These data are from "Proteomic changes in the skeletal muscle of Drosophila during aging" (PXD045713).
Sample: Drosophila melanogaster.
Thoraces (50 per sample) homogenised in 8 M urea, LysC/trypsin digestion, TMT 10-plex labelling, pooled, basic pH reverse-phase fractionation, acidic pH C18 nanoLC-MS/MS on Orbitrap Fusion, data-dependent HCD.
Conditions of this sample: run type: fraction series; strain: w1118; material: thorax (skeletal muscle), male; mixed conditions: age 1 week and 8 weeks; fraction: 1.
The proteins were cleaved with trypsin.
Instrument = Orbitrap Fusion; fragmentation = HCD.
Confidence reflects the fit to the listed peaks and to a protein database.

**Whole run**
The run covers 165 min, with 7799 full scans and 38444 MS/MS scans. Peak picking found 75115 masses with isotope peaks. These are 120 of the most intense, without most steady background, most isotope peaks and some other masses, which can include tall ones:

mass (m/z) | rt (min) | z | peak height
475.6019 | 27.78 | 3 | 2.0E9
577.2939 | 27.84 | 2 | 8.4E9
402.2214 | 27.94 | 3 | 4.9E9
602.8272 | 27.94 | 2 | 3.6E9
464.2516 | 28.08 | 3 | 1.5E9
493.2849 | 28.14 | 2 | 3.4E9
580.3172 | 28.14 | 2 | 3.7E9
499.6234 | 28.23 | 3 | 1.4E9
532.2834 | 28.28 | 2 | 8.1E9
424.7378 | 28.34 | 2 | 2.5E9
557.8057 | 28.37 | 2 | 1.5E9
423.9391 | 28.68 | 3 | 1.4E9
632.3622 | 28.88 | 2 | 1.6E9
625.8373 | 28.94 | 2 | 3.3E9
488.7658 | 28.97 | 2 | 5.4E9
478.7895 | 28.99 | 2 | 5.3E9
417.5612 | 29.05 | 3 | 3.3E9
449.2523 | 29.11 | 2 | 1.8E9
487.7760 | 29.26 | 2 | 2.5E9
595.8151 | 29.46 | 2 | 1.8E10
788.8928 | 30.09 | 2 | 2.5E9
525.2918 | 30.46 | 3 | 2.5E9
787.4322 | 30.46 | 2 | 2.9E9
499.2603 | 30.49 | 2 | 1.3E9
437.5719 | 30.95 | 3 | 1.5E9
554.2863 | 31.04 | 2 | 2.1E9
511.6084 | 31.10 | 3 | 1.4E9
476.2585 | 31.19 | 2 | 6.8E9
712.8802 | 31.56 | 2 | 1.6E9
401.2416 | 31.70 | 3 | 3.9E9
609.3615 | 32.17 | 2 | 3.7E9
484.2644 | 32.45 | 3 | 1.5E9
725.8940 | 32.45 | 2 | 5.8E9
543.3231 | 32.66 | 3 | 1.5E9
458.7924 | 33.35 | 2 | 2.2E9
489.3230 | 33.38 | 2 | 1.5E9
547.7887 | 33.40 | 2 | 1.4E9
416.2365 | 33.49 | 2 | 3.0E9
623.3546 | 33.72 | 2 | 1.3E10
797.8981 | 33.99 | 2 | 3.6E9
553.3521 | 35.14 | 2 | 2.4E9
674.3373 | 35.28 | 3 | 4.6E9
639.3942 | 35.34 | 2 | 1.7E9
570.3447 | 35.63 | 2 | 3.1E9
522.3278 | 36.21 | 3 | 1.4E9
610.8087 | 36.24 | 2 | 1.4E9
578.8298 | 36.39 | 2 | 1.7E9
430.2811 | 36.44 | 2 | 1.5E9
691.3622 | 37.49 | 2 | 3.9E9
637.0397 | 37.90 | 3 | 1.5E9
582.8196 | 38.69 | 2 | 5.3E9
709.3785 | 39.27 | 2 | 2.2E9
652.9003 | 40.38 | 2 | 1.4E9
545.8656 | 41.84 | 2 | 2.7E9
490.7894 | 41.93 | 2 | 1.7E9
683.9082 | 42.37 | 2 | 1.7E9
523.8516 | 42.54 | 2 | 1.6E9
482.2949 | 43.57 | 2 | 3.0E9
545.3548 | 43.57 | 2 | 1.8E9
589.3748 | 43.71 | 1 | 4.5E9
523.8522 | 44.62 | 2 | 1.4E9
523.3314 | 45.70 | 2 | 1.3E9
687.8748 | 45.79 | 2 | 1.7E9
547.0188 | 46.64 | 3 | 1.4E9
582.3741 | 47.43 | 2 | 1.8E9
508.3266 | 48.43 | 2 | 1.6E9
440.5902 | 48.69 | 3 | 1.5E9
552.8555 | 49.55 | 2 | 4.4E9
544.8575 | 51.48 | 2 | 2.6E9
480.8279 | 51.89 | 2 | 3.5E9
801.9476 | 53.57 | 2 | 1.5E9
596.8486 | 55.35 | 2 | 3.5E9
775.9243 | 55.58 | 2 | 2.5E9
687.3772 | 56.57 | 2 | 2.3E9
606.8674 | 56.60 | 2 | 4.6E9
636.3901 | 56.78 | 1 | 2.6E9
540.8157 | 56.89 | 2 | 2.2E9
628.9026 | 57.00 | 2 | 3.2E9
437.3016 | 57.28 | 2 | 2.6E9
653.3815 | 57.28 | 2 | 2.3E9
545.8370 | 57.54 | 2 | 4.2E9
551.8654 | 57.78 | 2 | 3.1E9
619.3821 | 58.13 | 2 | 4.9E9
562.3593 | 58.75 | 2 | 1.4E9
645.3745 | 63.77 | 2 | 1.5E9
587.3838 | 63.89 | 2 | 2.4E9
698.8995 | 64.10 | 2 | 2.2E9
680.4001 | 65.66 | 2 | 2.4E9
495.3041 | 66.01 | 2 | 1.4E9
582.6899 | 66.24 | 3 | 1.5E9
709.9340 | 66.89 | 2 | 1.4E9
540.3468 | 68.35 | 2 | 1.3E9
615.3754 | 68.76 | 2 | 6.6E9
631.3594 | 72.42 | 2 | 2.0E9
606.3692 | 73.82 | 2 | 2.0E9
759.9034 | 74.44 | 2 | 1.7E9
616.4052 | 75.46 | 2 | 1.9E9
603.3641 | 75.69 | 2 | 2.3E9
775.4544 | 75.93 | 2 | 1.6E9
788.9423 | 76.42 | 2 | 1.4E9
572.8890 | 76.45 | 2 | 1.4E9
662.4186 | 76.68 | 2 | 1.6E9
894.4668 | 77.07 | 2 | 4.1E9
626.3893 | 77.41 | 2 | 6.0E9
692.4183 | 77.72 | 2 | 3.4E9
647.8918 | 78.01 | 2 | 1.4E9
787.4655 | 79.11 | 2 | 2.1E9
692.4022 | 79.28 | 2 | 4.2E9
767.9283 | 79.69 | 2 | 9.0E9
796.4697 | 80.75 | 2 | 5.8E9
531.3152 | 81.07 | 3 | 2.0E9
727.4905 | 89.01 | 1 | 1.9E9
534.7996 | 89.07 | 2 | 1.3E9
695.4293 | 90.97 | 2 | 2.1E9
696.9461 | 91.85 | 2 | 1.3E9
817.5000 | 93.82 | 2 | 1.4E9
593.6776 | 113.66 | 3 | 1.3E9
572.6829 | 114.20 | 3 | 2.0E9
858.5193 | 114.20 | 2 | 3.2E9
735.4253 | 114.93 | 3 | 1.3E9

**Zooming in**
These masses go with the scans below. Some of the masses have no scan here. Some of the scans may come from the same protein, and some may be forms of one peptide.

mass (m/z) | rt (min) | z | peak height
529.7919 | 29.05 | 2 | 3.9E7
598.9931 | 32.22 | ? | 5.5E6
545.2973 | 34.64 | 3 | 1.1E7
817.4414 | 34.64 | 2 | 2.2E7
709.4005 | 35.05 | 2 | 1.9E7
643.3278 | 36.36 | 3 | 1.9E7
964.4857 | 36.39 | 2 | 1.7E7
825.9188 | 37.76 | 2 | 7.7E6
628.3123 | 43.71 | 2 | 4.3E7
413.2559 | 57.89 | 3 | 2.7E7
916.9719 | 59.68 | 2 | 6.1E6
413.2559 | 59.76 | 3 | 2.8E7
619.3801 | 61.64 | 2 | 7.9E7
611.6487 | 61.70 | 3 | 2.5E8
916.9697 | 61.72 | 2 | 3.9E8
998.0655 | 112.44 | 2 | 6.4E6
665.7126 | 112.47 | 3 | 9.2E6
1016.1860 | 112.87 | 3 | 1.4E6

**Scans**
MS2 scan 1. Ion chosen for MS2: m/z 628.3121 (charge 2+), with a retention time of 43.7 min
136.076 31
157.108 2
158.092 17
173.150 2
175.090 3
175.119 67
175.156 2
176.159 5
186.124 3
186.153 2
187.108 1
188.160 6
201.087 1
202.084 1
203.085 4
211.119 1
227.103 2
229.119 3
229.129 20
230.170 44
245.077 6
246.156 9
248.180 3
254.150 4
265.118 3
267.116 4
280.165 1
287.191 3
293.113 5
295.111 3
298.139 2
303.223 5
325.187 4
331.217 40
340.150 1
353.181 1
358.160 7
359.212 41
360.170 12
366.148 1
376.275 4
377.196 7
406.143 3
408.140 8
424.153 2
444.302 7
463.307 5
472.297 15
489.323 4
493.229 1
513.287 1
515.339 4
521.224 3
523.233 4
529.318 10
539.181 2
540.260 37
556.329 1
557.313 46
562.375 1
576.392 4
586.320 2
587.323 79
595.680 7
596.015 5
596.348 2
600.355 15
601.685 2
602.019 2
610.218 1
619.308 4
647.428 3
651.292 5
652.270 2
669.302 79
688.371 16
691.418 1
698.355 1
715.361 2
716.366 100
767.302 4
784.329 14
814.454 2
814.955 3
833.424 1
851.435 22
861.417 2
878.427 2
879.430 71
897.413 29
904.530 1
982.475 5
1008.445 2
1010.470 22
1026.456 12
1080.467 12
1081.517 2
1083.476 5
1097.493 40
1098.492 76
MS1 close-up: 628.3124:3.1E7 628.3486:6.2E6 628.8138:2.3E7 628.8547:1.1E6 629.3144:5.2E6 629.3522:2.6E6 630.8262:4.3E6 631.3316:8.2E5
Candidate: [TMT6plex]-EIDEYMAR
Confidence in the match: 99%
Protein: LD07294p (Tap42, Q9VJZ5)
Annotation: imm(Y) at 136.076, y1-H2O at 157.108, y1-NH3 at 158.092, int MA-CO at 175.090, y1 at 175.119, int MA at 203.085, int ID at 229.119, y2-NH3 at 229.129, tag ion at 230.170, int DE at 245.077, y2 at 246.156, int EY-CO at 265.118, int YM-CO at 267.116, int EY at 293.113, int YM at 295.111, a1 at 331.217, int IDE-H2O at 340.150, int IDE at 358.160, b1 at 359.212, y3-NH3 at 360.170, int YMA at 366.148, y3 at 377.196, int EYM-H2O at 406.143, int DEY at 408.140, int EYM at 424.153, a2 at 444.302, b2 at 472.297, int IDEY at 521.224, y4-NH3 at 523.233, int DEYM at 539.181, y4 at 540.260, b3 at 587.323, p-H2O^2 at 619.308, y5-H2O at 651.292, y5-NH3 at 652.270, y5 at 669.302, a4 at 688.371, b4-H2O at 698.355, b4 at 716.366, y6-NH3 at 767.302, y6 at 784.329, a5 at 851.435, b5-H2O at 861.417, b5 at 879.430, y7 at 897.413, a6 at 982.475, b6 at 1010.470

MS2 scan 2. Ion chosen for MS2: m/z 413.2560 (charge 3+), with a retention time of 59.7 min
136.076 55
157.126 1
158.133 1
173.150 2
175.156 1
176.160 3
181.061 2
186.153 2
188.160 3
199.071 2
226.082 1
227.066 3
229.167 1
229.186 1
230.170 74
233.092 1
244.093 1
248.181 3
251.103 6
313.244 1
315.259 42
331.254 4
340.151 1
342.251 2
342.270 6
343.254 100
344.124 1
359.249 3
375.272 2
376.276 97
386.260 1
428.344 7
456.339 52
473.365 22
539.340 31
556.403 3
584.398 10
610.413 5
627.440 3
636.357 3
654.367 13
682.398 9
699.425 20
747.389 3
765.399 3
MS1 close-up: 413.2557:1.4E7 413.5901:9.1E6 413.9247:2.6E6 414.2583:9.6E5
Candidate: [TMT6plex]-IGIADYK[TMT6plex]
Confidence in the match: 70%
Alternatives: [TMT6plex]-IIGADYK[TMT6plex], 15%
These differ by one swap of neighbours.
Protein: Cilia- and flagella-associated protein 52 (CG10064-RA, W8NYV8), if the peptide is right
Annotation for the leading candidate: imm(Y) at 136.076, tag ion at 230.170, a1 at 315.259, b1 at 343.254, y1-NH3 at 359.249, y1 at 376.276, y2 at 539.340, a4 at 556.403, b4 at 584.398, y3-H2O at 636.357, y3 at 654.367, b5 at 699.425

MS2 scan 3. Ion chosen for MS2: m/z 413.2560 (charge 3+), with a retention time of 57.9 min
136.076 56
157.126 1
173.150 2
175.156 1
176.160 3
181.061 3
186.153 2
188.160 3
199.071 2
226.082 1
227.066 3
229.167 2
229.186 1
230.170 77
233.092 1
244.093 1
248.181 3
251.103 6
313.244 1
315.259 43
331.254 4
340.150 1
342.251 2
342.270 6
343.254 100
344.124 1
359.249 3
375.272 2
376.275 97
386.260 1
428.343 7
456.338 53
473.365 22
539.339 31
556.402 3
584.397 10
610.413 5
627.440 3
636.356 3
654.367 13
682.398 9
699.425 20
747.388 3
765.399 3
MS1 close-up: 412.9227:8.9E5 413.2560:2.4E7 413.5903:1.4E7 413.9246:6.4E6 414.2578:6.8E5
Candidate: [TMT6plex]-IGIADYK[TMT6plex]
Confidence in the match: 75%
Alternatives: [TMT6plex]-IIGADYK[TMT6plex], 15%
These differ by one swap of neighbours.
Protein: Cilia- and flagella-associated protein 52 (CG10064-RA, W8NYV8), if the peptide is right
Annotation for the leading candidate: imm(Y) at 136.076, tag ion at 230.170, a1 at 315.259, b1 at 343.254, y1-NH3 at 359.249, y1 at 376.275, y2 at 539.339, a4 at 556.402, b4 at 584.397, y3-H2O at 636.356, y3 at 654.367, b5 at 699.425

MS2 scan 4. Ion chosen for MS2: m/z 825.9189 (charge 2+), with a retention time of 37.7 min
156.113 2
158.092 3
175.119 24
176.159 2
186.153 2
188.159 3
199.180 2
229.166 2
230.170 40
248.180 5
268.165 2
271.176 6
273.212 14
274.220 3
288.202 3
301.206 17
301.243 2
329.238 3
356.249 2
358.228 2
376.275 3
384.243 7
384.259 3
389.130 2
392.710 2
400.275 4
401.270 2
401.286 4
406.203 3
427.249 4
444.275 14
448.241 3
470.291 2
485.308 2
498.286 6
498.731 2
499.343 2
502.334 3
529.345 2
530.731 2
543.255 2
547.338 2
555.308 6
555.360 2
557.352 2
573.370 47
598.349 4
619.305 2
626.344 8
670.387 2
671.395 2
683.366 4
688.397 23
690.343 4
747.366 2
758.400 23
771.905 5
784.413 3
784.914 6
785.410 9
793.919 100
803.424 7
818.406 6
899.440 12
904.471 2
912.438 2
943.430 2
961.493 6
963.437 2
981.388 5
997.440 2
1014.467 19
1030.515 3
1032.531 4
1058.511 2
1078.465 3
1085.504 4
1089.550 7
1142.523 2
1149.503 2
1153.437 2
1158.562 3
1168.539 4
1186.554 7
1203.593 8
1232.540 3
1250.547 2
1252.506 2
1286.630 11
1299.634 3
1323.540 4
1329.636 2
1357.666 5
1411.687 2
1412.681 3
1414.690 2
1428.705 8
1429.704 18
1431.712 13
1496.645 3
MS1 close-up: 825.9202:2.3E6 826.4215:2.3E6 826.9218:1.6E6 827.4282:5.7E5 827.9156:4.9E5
Candidate: [TMT6plex]-AM[Oxidation]NGAGTDDATLIR
Confidence in the match: 99%
Protein: Annexin B10 (AnxB10, P22465)
Annotation: y1-NH3 at 158.092, y1 at 175.119, tag ion at 230.170, y2-NH3 at 271.176, a1 at 273.212, y2 at 288.202, b1 at 301.206, b2-CH4SO at 384.243, y3-NH3 at 384.259, int GTDD at 389.130, y3 at 401.286, b2 at 448.241, y4-NH3 at 485.308, b3-CH4SO at 498.286, y4 at 502.334, b4-CH4SO at 555.308, y5-H2O at 555.360, y5 at 573.370, b4 at 619.305, b5-CH4SO at 626.344, y6-H2O at 670.387, b6-CH4SO at 683.366, y6 at 688.397, b5 at 690.343, b6 at 747.366, b7-CH4SO at 784.413, y7-H2O at 785.410, p-CH4SO^2 at 793.919, y7 at 803.424, b8-CH4SO at 899.440, y8 at 904.471, y9 at 961.493, b8 at 963.437, b9-CH4SO at 1014.467, y10 at 1032.531, b9 at 1078.465, b10-CH4SO at 1085.504, y11 at 1089.550, b10 at 1149.503, b11-CH4SO at 1186.554, y12 at 1203.593, b11-H2O at 1232.540, b11 at 1250.547, y13-CH4SO at 1286.630, b12-CH4SO at 1299.634

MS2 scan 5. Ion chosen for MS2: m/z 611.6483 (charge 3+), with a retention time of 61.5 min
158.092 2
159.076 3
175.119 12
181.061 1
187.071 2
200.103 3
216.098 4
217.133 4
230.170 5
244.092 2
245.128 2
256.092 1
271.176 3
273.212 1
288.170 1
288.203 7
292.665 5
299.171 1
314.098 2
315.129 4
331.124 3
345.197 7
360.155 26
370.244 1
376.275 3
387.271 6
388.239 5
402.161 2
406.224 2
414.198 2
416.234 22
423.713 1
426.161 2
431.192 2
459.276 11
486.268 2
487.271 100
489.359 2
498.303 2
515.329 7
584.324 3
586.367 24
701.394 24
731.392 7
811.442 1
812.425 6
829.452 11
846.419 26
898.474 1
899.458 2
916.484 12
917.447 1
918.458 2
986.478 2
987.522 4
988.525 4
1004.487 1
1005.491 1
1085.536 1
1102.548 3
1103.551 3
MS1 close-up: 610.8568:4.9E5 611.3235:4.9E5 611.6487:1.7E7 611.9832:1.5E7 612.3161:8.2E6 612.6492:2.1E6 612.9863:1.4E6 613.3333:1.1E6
Candidate: [TMT6plex]-DAAPFDASQDAQVLR
Confidence in the match: 99%
Protein: Annexin B10 (AnxB10, P22465)
Annotation: y1-NH3 at 158.092, int AS at 159.076, y1 at 175.119, int DA at 187.071, int AQ at 200.103, int SQ at 216.098, int PF-CO at 217.133, tag ion at 230.170, int QD at 244.092, int PF at 245.128, y2-NH3 at 271.176, y2 at 288.203, int AQV at 299.171, int QDA at 315.129, int SQD at 331.124, b1 at 345.197, int PFD at 360.155, y3-NH3 at 370.244, y3 at 387.271, a2 at 388.239, int DASQ at 402.161, y7-H2O^2 at 406.224, int DAQV at 414.198, b2 at 416.234, int APFD at 431.192, a3 at 459.276, b3 at 487.271, y4-NH3 at 498.303, y4 at 515.329, b4 at 584.324, y5 at 586.367, y6 at 701.394, b5 at 731.392, y7-H2O at 811.442, y7-NH3 at 812.425, y7 at 829.452, b6 at 846.419, y8-H2O at 898.474, y8 at 916.484, b7 at 917.447, b8-H2O at 986.478, y9 at 987.522, y9 13C at 988.525, b8 at 1004.487, b8 13C at 1005.491, y10 at 1102.548, y10 13C at 1103.551

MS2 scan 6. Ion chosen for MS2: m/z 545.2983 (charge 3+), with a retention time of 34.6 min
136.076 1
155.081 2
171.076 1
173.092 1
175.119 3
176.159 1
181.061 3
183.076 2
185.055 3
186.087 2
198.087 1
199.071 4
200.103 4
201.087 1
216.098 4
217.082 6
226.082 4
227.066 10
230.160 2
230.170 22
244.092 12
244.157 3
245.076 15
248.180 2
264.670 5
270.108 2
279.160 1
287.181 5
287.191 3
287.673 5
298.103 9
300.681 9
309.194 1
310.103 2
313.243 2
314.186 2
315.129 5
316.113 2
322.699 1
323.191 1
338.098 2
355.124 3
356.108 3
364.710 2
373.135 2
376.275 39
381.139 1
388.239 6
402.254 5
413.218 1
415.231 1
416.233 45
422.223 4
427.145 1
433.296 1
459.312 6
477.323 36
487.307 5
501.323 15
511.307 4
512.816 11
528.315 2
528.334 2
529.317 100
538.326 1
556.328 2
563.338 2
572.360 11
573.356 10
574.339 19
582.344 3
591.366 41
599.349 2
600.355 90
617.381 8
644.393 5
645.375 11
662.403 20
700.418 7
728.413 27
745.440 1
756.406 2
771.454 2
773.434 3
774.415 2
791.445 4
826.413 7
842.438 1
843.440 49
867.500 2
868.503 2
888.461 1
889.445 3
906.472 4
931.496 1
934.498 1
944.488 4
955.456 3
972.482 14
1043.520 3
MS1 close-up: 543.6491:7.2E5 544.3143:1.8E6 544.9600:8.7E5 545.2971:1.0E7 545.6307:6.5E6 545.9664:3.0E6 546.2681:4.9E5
Candidate: [TMT6plex]-GELAQDEANTK[TMT6plex]
Confidence in the match: 99%
Protein: ATP synthase subunit gamma, mitochondrial (ATPsyngamma, O01666)
Annotation: int EA-CO at 173.092, int EA-H2O at 183.076, int AN at 186.087, int NT-H2O at 198.087, int AQ at 200.103, int EA at 201.087, int NT at 216.098, int DE-CO at 217.082, int DE-H2O at 227.066, y2-H2O^2 at 230.160, tag ion at 230.170, int QD at 244.092, int DE at 245.076, y3-H2O^2 at 287.181, b1 at 287.191, y3-NH3^2 at 287.673, int DEA-H2O at 298.103, int AQD at 315.129, int DEA at 316.113, y4-H2O^2 at 322.699, y4-NH3^2 at 323.191, int QDE-H2O at 355.124, int QDE at 373.135, y1 at 376.275, a2 at 388.239, b2 at 416.233, y2-H2O at 459.312, y2 at 477.323, a3 at 501.323, b3-H2O at 511.307, b3 at 529.317, a4 at 572.360, y3-H2O at 573.356, y3-NH3 at 574.339, b4-H2O at 582.344, y3 at 591.366, b4 at 600.355, y4-H2O at 644.393, y4-NH3 at 645.375, y4 at 662.403, a5 at 700.418, b5 at 728.413, y5-H2O at 773.434, y5-NH3 at 774.415, y5 at 791.445, b6-NH3 at 826.413, b6 at 843.440, y6-H2O at 888.461, y6-NH3 at 889.445, y6 at 906.472, a7 at 944.488, b7-NH3 at 955.456, b7 at 972.482, b8 at 1043.520

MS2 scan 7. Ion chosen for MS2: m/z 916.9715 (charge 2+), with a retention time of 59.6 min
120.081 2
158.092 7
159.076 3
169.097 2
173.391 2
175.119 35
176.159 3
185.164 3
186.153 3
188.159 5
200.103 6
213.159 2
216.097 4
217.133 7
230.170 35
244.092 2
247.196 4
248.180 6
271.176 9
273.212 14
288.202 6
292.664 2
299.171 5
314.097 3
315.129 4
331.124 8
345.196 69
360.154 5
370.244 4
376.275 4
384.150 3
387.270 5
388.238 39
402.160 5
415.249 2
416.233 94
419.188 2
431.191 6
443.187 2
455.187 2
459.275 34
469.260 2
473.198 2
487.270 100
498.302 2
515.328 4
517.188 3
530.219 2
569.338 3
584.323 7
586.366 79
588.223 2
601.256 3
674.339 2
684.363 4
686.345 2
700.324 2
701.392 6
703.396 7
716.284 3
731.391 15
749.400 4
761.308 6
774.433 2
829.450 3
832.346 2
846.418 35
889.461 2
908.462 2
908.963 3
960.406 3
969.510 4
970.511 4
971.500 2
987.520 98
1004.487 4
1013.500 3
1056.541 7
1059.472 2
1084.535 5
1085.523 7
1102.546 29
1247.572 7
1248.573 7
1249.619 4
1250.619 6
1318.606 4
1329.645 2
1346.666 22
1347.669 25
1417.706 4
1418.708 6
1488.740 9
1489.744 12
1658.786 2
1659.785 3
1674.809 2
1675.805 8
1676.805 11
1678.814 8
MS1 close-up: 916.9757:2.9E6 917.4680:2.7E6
Same neutral mass as scan 5, in a different charge state, but 2 min earlier. The peaks in common include scan 5's y2, y3, y4, y5, y6, y7, y9 and y10.
Candidate: [TMT6plex]-DAAPFDASQDAQVLR
Confidence in the match: 99%
Protein: Annexin B10 (AnxB10, P22465)
Annotation: imm(F) at 120.081, y1-NH3 at 158.092, int AS at 159.076, int AP at 169.097, y1 at 175.119, int VL-CO at 185.164, int AQ at 200.103, int VL at 213.159, int SQ at 216.097, tag ion at 230.170, int QD at 244.092, y2-NH3 at 271.176, y2 at 288.202, int AQV at 299.171, int QDA at 315.129, int SQD at 331.124, b1 at 345.196, int PFD at 360.154, y3-NH3 at 370.244, y3 at 387.270, a2 at 388.238, int DASQ at 402.160, b2 at 416.233, int APFD at 431.191, int QDAQ at 443.187, a3 at 459.275, b3-H2O at 469.260, b3 at 487.270, y4-NH3 at 498.302, y4 at 515.328, y5-NH3 at 569.338, b4 at 584.323, y5 at 586.366, y6-NH3 at 684.363, y6 at 701.392, a5 at 703.396, b5 at 731.391, y7 at 829.450, b6 at 846.418, p-NH3^2 at 908.462, p-NH3^2 13C at 908.963, y9-H2O at 969.510, y9-H2O 13C at 970.511, y9 at 987.520, b8 at 1004.487, y10-H2O at 1084.535, y10-NH3 at 1085.523, y10 at 1102.546, b10 at 1247.572, b10 13C at 1248.573, y11 at 1249.619, b11 at 1318.606, y12-NH3 at 1329.645, y12 at 1346.666, y12 13C at 1347.669, y13 at 1417.706, y13 13C at 1418.708, y14 at 1488.740, y14 13C at 1489.744

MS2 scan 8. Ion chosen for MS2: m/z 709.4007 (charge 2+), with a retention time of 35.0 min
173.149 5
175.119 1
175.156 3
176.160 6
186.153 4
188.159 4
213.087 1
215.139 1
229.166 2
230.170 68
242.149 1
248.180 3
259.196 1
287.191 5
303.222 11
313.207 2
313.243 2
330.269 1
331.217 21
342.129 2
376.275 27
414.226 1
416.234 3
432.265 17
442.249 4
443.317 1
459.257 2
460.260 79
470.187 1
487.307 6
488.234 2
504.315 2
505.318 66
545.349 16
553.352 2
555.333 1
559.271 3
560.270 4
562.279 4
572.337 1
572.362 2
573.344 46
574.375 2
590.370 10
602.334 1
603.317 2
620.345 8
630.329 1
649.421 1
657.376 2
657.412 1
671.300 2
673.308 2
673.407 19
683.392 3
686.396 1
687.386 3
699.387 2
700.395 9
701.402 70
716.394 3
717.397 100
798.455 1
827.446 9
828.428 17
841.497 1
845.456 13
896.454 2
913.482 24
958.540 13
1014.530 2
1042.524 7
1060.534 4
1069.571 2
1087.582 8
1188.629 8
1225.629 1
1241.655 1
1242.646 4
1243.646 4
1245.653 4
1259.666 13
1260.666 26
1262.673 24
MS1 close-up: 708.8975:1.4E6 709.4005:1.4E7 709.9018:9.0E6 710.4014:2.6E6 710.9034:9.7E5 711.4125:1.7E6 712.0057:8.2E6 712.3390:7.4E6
Candidate: [TMT6plex]-TEIQPDEK[TMT6plex]
Confidence in the match: 99%
Protein: ATP synthase subunit gamma, mitochondrial (ATPsyngamma, O01666)
Annotation: int PD at 213.087, tag ion at 230.170, int IQ at 242.149, a1 at 303.222, b1 at 331.217, int PDE at 342.129, y1 at 376.275, y5-H2O^2 at 414.226, a2 at 432.265, b2-H2O at 442.249, b2 at 460.260, int QPDE at 470.187, y2-H2O at 487.307, y2 at 505.318, a3 at 545.349, b3-H2O at 555.333, b3 at 573.344, y3-H2O at 602.334, y3-NH3 at 603.317, y3 at 620.345, a4 at 673.407, b4-H2O at 683.392, y4-H2O at 699.387, p-H2O^2 at 700.395, b4 at 701.402, y4 at 717.397, b5 at 798.455, y5-H2O at 827.446, y5-NH3 at 828.428, y5 at 845.456, b6-NH3 at 896.454, b6 at 913.482, y6 at 958.540, a7 at 1014.530, b7 at 1042.524, y7-H2O at 1069.571, y7 at 1087.582

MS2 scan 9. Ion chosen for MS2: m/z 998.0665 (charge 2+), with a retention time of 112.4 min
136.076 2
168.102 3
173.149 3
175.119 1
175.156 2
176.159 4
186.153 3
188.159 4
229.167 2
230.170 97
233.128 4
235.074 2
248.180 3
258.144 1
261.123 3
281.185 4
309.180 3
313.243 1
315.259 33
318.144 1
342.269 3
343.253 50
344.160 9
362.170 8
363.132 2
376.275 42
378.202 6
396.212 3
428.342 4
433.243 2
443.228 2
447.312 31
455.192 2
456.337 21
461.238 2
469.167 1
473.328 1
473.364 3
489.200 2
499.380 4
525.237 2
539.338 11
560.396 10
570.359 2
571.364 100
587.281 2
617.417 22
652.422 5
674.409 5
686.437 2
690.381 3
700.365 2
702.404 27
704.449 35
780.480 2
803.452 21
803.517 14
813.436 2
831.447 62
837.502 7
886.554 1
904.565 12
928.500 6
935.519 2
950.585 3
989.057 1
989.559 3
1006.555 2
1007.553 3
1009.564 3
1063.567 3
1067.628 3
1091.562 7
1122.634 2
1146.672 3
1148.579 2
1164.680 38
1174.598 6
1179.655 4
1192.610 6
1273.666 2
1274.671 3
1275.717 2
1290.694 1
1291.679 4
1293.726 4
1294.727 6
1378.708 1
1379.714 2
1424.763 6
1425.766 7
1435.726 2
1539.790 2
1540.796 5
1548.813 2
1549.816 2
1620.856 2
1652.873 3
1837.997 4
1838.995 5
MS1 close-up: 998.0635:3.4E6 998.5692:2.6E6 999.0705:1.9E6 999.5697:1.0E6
Candidate: [TMT6plex]-ILDMEPYTVSGLAK[TMT6plex]
Confidence in the match: 99%
Protein: Probable ubiquitin carboxyl-terminal hydrolase FAF (faf, P55824)
Annotation: imm(Y) at 136.076, tag ion at 230.170, int PY-CO at 233.128, int SGL at 258.144, int PY at 261.123, a1 at 315.259, b1 at 343.253, int PYT-H2O at 344.160, int PYT at 362.170, y1 at 376.275, a2 at 428.342, y2 at 447.312, b2 at 456.337, int PYTV at 461.238, int LDME at 489.200, y3 at 560.396, b3 at 571.364, y4 at 617.417, a4 at 674.409, y5-H2O at 686.437, b4 at 702.404, y5 at 704.449, a5 at 803.452, y6 at 803.517, b5-H2O at 813.436, b5 at 831.447, y7-H2O at 886.554, y7 at 904.565, b6 at 928.500, p-H2O^2 at 989.057, p-NH3^2 at 989.559, a7 at 1063.567, y8 at 1067.628, b7 at 1091.562, y9-H2O at 1146.672, y9 at 1164.680, b8-H2O at 1174.598, b8 at 1192.610, b9-H2O at 1273.666, b9-H2O 13C at 1274.671, y10-H2O at 1275.717, b9 at 1291.679, y10 at 1293.726, y10 13C at 1294.727, b10 at 1378.708, b10 13C at 1379.714, y11 at 1424.763, y11 13C at 1425.766, b11 at 1435.726, y12 at 1539.790, b12 at 1548.813, b12 13C at 1549.816, y13 at 1652.873

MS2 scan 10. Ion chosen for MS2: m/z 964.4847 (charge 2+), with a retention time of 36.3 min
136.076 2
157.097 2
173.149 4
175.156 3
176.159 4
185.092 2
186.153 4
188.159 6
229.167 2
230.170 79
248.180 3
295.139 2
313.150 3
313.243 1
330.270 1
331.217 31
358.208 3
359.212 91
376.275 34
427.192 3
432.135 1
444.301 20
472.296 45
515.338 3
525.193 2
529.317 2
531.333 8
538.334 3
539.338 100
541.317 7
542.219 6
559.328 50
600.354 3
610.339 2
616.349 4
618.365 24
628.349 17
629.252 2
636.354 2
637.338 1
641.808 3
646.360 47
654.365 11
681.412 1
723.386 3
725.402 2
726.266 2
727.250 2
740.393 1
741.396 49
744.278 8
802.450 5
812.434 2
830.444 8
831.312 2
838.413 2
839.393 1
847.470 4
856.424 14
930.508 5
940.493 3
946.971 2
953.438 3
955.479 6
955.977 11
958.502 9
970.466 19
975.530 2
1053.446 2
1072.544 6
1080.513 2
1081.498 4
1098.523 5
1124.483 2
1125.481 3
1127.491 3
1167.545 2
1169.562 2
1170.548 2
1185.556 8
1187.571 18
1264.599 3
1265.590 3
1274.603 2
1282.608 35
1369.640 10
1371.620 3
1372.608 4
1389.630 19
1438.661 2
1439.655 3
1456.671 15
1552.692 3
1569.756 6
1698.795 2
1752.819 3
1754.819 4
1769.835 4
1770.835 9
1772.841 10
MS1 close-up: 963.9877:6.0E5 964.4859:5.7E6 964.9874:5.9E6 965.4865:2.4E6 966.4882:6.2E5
Candidate: [TMT6plex]-EISSPSQNDSDYK[TMT6plex]
Confidence in the match: 99%
Protein: Hillarin (Hil, Q0E908)
Annotation: imm(Y) at 136.076, int SP-CO at 157.097, int SP at 185.092, tag ion at 230.170, int PSQ-H2O at 295.139, int PSQ at 313.150, a1 at 331.217, b1 at 359.212, y1 at 376.275, int PSQN at 427.192, int NDSD at 432.135, a2 at 444.301, b2 at 472.296, a3 at 531.333, y2 at 539.338, b3-H2O at 541.317, int PSQND at 542.219, b3 at 559.328, a4 at 618.365, b4-H2O at 628.349, int PSQNDS at 629.252, y3-H2O at 636.354, y3-NH3 at 637.338, y9^2 at 641.808, b4 at 646.360, y3 at 654.365, y4-H2O at 723.386, b5-H2O at 725.402, y4 at 741.396, a6 at 802.450, b6-H2O at 812.434, b6 at 830.444, y5-H2O at 838.413, y5-NH3 at 839.393, y5 at 856.424, a7 at 930.508, b7-H2O at 940.493, y6-NH3 at 953.438, p-H2O^2 at 955.479, p-NH3^2 at 955.977, b7 at 958.502, y6 at 970.466, b8 at 1072.544, y7-H2O at 1080.513, y7-NH3 at 1081.498, y7 at 1098.523, y8-H2O at 1167.545, b9-H2O at 1169.562, b9-NH3 at 1170.548, y8 at 1185.556, b9 at 1187.571, y9-H2O at 1264.599, y9-NH3 at 1265.590, b10 at 1274.603, y9 at 1282.608, y10 at 1369.640, b11-H2O at 1371.620, b11-NH3 at 1372.608, b11 at 1389.630, y11-H2O at 1438.661, y11-NH3 at 1439.655, y11 at 1456.671, b12 at 1552.692, y12 at 1569.756

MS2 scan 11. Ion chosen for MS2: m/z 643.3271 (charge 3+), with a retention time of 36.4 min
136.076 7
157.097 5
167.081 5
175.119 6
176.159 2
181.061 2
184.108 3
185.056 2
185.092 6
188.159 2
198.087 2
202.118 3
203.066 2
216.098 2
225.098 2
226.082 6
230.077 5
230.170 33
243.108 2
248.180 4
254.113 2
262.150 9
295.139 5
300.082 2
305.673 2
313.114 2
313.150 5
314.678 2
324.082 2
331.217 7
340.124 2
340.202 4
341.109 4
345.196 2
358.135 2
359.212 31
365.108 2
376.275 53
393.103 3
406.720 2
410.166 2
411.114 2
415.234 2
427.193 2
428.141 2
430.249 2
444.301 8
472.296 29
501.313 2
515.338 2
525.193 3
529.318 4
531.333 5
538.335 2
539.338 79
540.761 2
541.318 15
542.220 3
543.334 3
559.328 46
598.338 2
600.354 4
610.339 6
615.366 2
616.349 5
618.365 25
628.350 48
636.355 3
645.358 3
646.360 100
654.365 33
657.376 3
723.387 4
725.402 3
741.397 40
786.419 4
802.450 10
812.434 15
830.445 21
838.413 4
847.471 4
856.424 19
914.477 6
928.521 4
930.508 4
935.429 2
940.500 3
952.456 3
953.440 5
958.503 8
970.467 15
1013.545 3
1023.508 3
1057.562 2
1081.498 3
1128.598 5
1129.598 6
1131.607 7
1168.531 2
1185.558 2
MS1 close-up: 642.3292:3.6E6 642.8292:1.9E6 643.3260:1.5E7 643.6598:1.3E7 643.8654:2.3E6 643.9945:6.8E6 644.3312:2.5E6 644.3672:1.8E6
Same neutral mass as scan 10, in a different charge state and at about the same time. The peaks in common include scan 10's b7, y1, y2, y3, y4, y5, y6 and y8.
Candidate: [TMT6plex]-EISSPSQNDSDYK[TMT6plex]
Confidence in the match: 99%
Protein: Hillarin (Hil, Q0E908)
Annotation: imm(Y) at 136.076, int SP-CO at 157.097, int SP-H2O at 167.081, int DS-H2O at 185.056, int SP at 185.092, int SQ-H2O at 198.087, int DS at 203.066, int SQ at 216.098, int ND at 230.077, tag ion at 230.170, int QN at 243.108, int PSQ-H2O at 295.139, int PSQ at 313.150, a1 at 331.217, int QND at 358.135, b1 at 359.212, y1 at 376.275, int PSQN at 427.193, a2 at 444.301, b2 at 472.296, a3 at 531.333, y2 at 539.338, y7-H2O^2 at 540.761, b3-H2O at 541.318, int PSQND at 542.220, b3 at 559.328, a4 at 618.365, b4-H2O at 628.350, y3-H2O at 636.355, b4 at 646.360, y3 at 654.365, y4-H2O at 723.387, b5-H2O at 725.402, y4 at 741.397, a6 at 802.450, b6-H2O at 812.434, b6 at 830.445, y5-H2O at 838.413, y5 at 856.424, a7 at 930.508, b7-H2O at 940.500, y6-H2O at 952.456, y6-NH3 at 953.440, b7 at 958.503, y6 at 970.467, y7-NH3 at 1081.498, y8-NH3 at 1168.531, y8 at 1185.558

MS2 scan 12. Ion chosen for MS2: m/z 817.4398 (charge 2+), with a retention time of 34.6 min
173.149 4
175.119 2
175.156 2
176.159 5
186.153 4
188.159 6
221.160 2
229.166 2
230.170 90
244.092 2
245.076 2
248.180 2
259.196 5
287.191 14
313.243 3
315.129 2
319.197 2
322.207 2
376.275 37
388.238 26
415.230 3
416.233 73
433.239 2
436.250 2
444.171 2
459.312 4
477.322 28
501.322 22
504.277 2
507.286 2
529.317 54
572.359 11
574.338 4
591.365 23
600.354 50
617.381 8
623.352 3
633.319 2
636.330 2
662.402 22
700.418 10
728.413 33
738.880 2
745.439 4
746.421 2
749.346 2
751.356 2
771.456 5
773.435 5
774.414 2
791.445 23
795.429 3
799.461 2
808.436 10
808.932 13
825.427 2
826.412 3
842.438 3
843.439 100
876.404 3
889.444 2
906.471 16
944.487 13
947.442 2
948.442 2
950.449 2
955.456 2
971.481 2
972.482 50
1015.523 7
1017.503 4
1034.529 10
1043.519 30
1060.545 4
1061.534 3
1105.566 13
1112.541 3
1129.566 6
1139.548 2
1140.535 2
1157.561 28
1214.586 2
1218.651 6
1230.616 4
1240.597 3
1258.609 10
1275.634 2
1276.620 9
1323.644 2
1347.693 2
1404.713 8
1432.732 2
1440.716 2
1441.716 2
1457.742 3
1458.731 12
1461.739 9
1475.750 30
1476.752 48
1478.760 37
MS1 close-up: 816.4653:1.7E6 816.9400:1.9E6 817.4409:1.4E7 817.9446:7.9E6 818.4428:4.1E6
Same neutral mass as scan 6, in a different charge state and at about the same time. Recurring here: that scan's b7, b8, y1, y2, y3, y4, y5 and y6.
Candidate: [TMT6plex]-GELAQDEANTK[TMT6plex]
Confidence in the match: 99%
Protein: ATP synthase subunit gamma, mitochondrial (ATPsyngamma, O01666)
Annotation: tag ion at 230.170, int QD at 244.092, int DE at 245.076, a1 at 259.196, b1 at 287.191, int AQD at 315.129, y1 at 376.275, a2 at 388.238, b2 at 416.233, int AQDE at 444.171, y2-H2O at 459.312, y2 at 477.322, a3 at 501.322, b3 at 529.317, a4 at 572.359, y3-NH3 at 574.338, y3 at 591.365, b4 at 600.354, y4 at 662.402, a5 at 700.418, b5 at 728.413, y5-H2O at 773.435, y5-NH3 at 774.414, y5 at 791.445, p-H2O^2 at 808.436, p-NH3^2 at 808.932, b6-H2O at 825.427, b6-NH3 at 826.412, b6 at 843.439, y6-NH3 at 889.444, y6 at 906.471, a7 at 944.487, b7-NH3 at 955.456, b7 at 972.482, a8 at 1015.523, y7-NH3 at 1017.503, y7 at 1034.529, b8 at 1043.519, y8 at 1105.566, a9 at 1129.566, b9-H2O at 1139.548, b9-NH3 at 1140.535, b9 at 1157.561, y9 at 1218.651, a10 at 1230.616, b10-H2O at 1240.597, b10 at 1258.609, y10 at 1347.693

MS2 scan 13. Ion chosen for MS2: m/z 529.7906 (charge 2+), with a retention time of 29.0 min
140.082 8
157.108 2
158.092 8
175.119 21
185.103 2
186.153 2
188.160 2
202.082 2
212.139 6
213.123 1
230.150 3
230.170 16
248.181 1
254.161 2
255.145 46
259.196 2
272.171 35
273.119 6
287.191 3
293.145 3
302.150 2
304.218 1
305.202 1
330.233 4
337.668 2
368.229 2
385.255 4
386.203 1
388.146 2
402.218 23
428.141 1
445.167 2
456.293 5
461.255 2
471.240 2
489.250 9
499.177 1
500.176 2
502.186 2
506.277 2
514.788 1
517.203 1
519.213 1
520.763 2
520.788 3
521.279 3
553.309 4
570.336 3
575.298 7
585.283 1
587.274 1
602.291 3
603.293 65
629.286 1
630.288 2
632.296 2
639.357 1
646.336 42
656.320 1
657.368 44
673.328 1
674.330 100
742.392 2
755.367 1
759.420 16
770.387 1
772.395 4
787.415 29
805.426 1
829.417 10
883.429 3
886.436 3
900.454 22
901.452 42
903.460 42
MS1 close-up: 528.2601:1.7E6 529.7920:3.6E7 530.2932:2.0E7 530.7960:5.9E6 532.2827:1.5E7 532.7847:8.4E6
Candidate: [TMT6plex]-GDSNAIPR
Confidence in the match: 99%
Protein: Probable ubiquitin carboxyl-terminal hydrolase FAF (faf, P55824)
Annotation: y1-H2O at 157.108, y1-NH3 at 158.092, y1 at 175.119, int SN at 202.082, tag ion at 230.170, y2-H2O at 254.161, y2-NH3 at 255.145, a1 at 259.196, y2 at 272.171, int SNA at 273.119, b1 at 287.191, y3-NH3 at 368.229, y3 at 385.255, int SNAI at 386.203, int DSNA at 388.146, b2 at 402.218, y4 at 456.293, a3 at 461.255, b3-H2O at 471.240, b3 at 489.250, p-H2O^2 at 520.788, p-NH3^2 at 521.279, y5-NH3 at 553.309, y5 at 570.336, a4 at 575.298, b4-H2O at 585.283, b4 at 603.293, y6-H2O at 639.357, a5 at 646.336, b5-H2O at 656.320, y6 at 657.368, b5 at 674.330, y7-NH3 at 755.367, a6 at 759.420, b6-NH3 at 770.387, y7 at 772.395, b6 at 787.415

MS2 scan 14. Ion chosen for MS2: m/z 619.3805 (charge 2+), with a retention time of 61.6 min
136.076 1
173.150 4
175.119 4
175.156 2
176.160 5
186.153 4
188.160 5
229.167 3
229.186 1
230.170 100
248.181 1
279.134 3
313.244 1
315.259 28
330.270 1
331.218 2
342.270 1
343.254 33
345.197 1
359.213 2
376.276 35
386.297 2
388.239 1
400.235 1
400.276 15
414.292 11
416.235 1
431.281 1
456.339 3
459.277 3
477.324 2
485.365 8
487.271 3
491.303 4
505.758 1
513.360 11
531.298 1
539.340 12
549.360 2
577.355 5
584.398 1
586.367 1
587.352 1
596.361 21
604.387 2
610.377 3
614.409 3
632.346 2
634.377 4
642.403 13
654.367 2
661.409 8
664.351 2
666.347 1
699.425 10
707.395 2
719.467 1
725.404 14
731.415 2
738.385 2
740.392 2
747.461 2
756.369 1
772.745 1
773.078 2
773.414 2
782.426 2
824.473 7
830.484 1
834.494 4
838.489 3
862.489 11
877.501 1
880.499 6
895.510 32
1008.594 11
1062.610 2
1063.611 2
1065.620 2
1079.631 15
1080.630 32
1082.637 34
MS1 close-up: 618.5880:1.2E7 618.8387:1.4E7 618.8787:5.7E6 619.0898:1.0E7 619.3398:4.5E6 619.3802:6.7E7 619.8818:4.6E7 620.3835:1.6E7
Candidate: [TMT6plex]-IGIADYK[TMT6plex]
Confidence in the match: 99%
Protein: Cilia- and flagella-associated protein 52 (CG10064-RA, W8NYV8)
Annotation: imm(Y) at 136.076, tag ion at 230.170, a1 at 315.259, b1 at 343.254, y1 at 376.276, b2 at 400.276, a3 at 485.365, b3 at 513.360, y2 at 539.340, b4 at 584.398, p-H2O^2 at 610.377, y3 at 654.367, b5 at 699.425, y4-H2O at 707.395, y4 at 725.404, a6 at 834.494, y5 at 838.489, b6 at 862.489, y6-H2O at 877.501, y6 at 895.510

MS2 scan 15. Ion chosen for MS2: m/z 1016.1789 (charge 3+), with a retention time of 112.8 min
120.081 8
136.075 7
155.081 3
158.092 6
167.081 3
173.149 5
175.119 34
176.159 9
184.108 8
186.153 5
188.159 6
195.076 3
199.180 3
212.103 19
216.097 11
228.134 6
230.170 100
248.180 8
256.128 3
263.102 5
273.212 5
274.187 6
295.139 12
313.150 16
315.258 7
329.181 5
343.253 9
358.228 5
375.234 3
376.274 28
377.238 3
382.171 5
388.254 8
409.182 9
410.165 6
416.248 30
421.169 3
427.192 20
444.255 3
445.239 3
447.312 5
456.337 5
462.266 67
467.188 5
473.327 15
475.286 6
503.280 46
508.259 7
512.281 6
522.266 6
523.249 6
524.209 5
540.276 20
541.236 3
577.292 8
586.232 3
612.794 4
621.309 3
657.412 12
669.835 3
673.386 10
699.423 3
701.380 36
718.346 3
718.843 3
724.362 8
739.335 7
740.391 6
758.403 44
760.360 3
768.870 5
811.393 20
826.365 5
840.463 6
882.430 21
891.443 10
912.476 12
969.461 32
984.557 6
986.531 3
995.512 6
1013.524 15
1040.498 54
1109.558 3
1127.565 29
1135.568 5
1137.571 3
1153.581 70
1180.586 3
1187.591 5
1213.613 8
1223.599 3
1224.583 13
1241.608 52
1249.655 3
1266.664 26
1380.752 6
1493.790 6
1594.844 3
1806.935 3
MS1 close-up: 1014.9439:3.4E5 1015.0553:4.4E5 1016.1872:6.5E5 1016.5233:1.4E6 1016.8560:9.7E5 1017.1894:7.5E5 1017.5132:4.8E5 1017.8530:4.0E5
Candidate: [TMT6plex]-WSPTGPGTNNPNTNLILASASFDSTVR
Confidence in the match: 90%
Protein: F-box-like/WD repeat-containing protein ebi (ebi, Q95RJ9)
Annotation: imm(F) at 120.081, int GP at 155.081, y1-NH3 at 158.092, y1 at 175.119, int NP-CO at 184.108, int NP at 212.103, int TN at 216.097, int NL at 228.134, tag ion at 230.170, int PTG at 256.128, int FD at 263.102, y2 at 274.187, int PNT-H2O at 295.139, int PNT at 313.150, int TNL at 329.181, y3 at 375.234, a1 at 388.254, b1 at 416.248, int ASFD at 421.169, int TNNP at 427.192, y4-H2O at 444.255, y4-NH3 at 445.239, y4 at 462.266, a2 at 475.286, b2 at 503.280, int PNTNL at 540.276, y5 at 577.292, a4 at 673.386, b4 at 701.380, y6 at 724.362, b5-H2O at 740.391, b5 at 758.403, y7 at 811.393, y8 at 882.430, b7 at 912.476, y9 at 969.461, b8-H2O at 995.512, b8 at 1013.524, y10 at 1040.498, b9-H2O at 1109.558, b9 at 1127.565, y11-H2O at 1135.568, y11 at 1153.581, a10 at 1213.613, b10-H2O at 1223.599, b10-NH3 at 1224.583, b10 at 1241.608, y12 at 1266.664, y14 at 1493.790, y15 at 1594.844

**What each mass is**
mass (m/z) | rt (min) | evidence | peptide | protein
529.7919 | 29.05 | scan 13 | [TMT6plex]-GDSNAIPR | faf
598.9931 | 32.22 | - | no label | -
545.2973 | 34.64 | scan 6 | [TMT6plex]-GELAQDEANTK[TMT6plex] | ATPsyngamma
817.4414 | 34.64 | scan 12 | [TMT6plex]-GELAQDEANTK[TMT6plex] | ATPsyngamma
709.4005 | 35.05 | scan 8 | [TMT6plex]-TEIQPDEK[TMT6plex] | ATPsyngamma
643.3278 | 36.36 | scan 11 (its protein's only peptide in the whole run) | [TMT6plex]-EISSPSQNDSDYK[TMT6plex] | Hil (rests on one peptide)
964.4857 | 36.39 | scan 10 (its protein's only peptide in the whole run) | [TMT6plex]-EISSPSQNDSDYK[TMT6plex] | Hil (rests on one peptide)
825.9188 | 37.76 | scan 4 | [TMT6plex]-AM[Oxidation]NGAGTDDATLIR | AnxB10
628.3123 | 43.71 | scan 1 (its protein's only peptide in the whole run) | [TMT6plex]-EIDEYMAR | Tap42 (rests on one peptide)
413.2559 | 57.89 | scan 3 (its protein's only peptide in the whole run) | [TMT6plex]-IGIADYK[TMT6plex] (uncertain) | Cilia- and flagella-associated protein 52 (W8NYV8), if the peptide is right (rests on one peptide)
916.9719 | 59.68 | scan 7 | [TMT6plex]-DAAPFDASQDAQVLR | AnxB10
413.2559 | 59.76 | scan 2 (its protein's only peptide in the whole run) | [TMT6plex]-IGIADYK[TMT6plex] (uncertain) | Cilia- and flagella-associated protein 52 (W8NYV8), if the peptide is right (rests on one peptide)
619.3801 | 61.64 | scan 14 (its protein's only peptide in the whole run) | [TMT6plex]-IGIADYK[TMT6plex] | Cilia- and flagella-associated protein 52 (W8NYV8) (rests on one peptide)
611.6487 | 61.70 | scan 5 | [TMT6plex]-DAAPFDASQDAQVLR | AnxB10
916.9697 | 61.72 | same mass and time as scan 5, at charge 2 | [TMT6plex]-DAAPFDASQDAQVLR | AnxB10
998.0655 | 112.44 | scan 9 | [TMT6plex]-ILDMEPYTVSGLAK[TMT6plex] | faf
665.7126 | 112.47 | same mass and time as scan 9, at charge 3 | [TMT6plex]-ILDMEPYTVSGLAK[TMT6plex] | faf
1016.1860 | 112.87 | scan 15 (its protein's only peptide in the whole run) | [TMT6plex]-WSPTGPGTNNPNTNLILASASFDSTVR | ebi (rests on one peptide)

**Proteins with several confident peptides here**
- Scans 4, 5 and 7: 2 peptides of Annexin B10 (AnxB10, P22465). These scans cover residues 11-25 and 259-272 of its 321 residues.
- Scans 6, 8 and 12: 2 peptides of ATP synthase subunit gamma, mitochondrial (ATPsyngamma, O01666). These scans cover residues 81-88 and 118-128 of its 297 residues.
- Scans 9 and 13: 2 peptides of Probable ubiquitin carboxyl-terminal hydrolase FAF (faf, P55824). These scans cover residues 1936-1949 and 2629-2636 of its 2778 residues.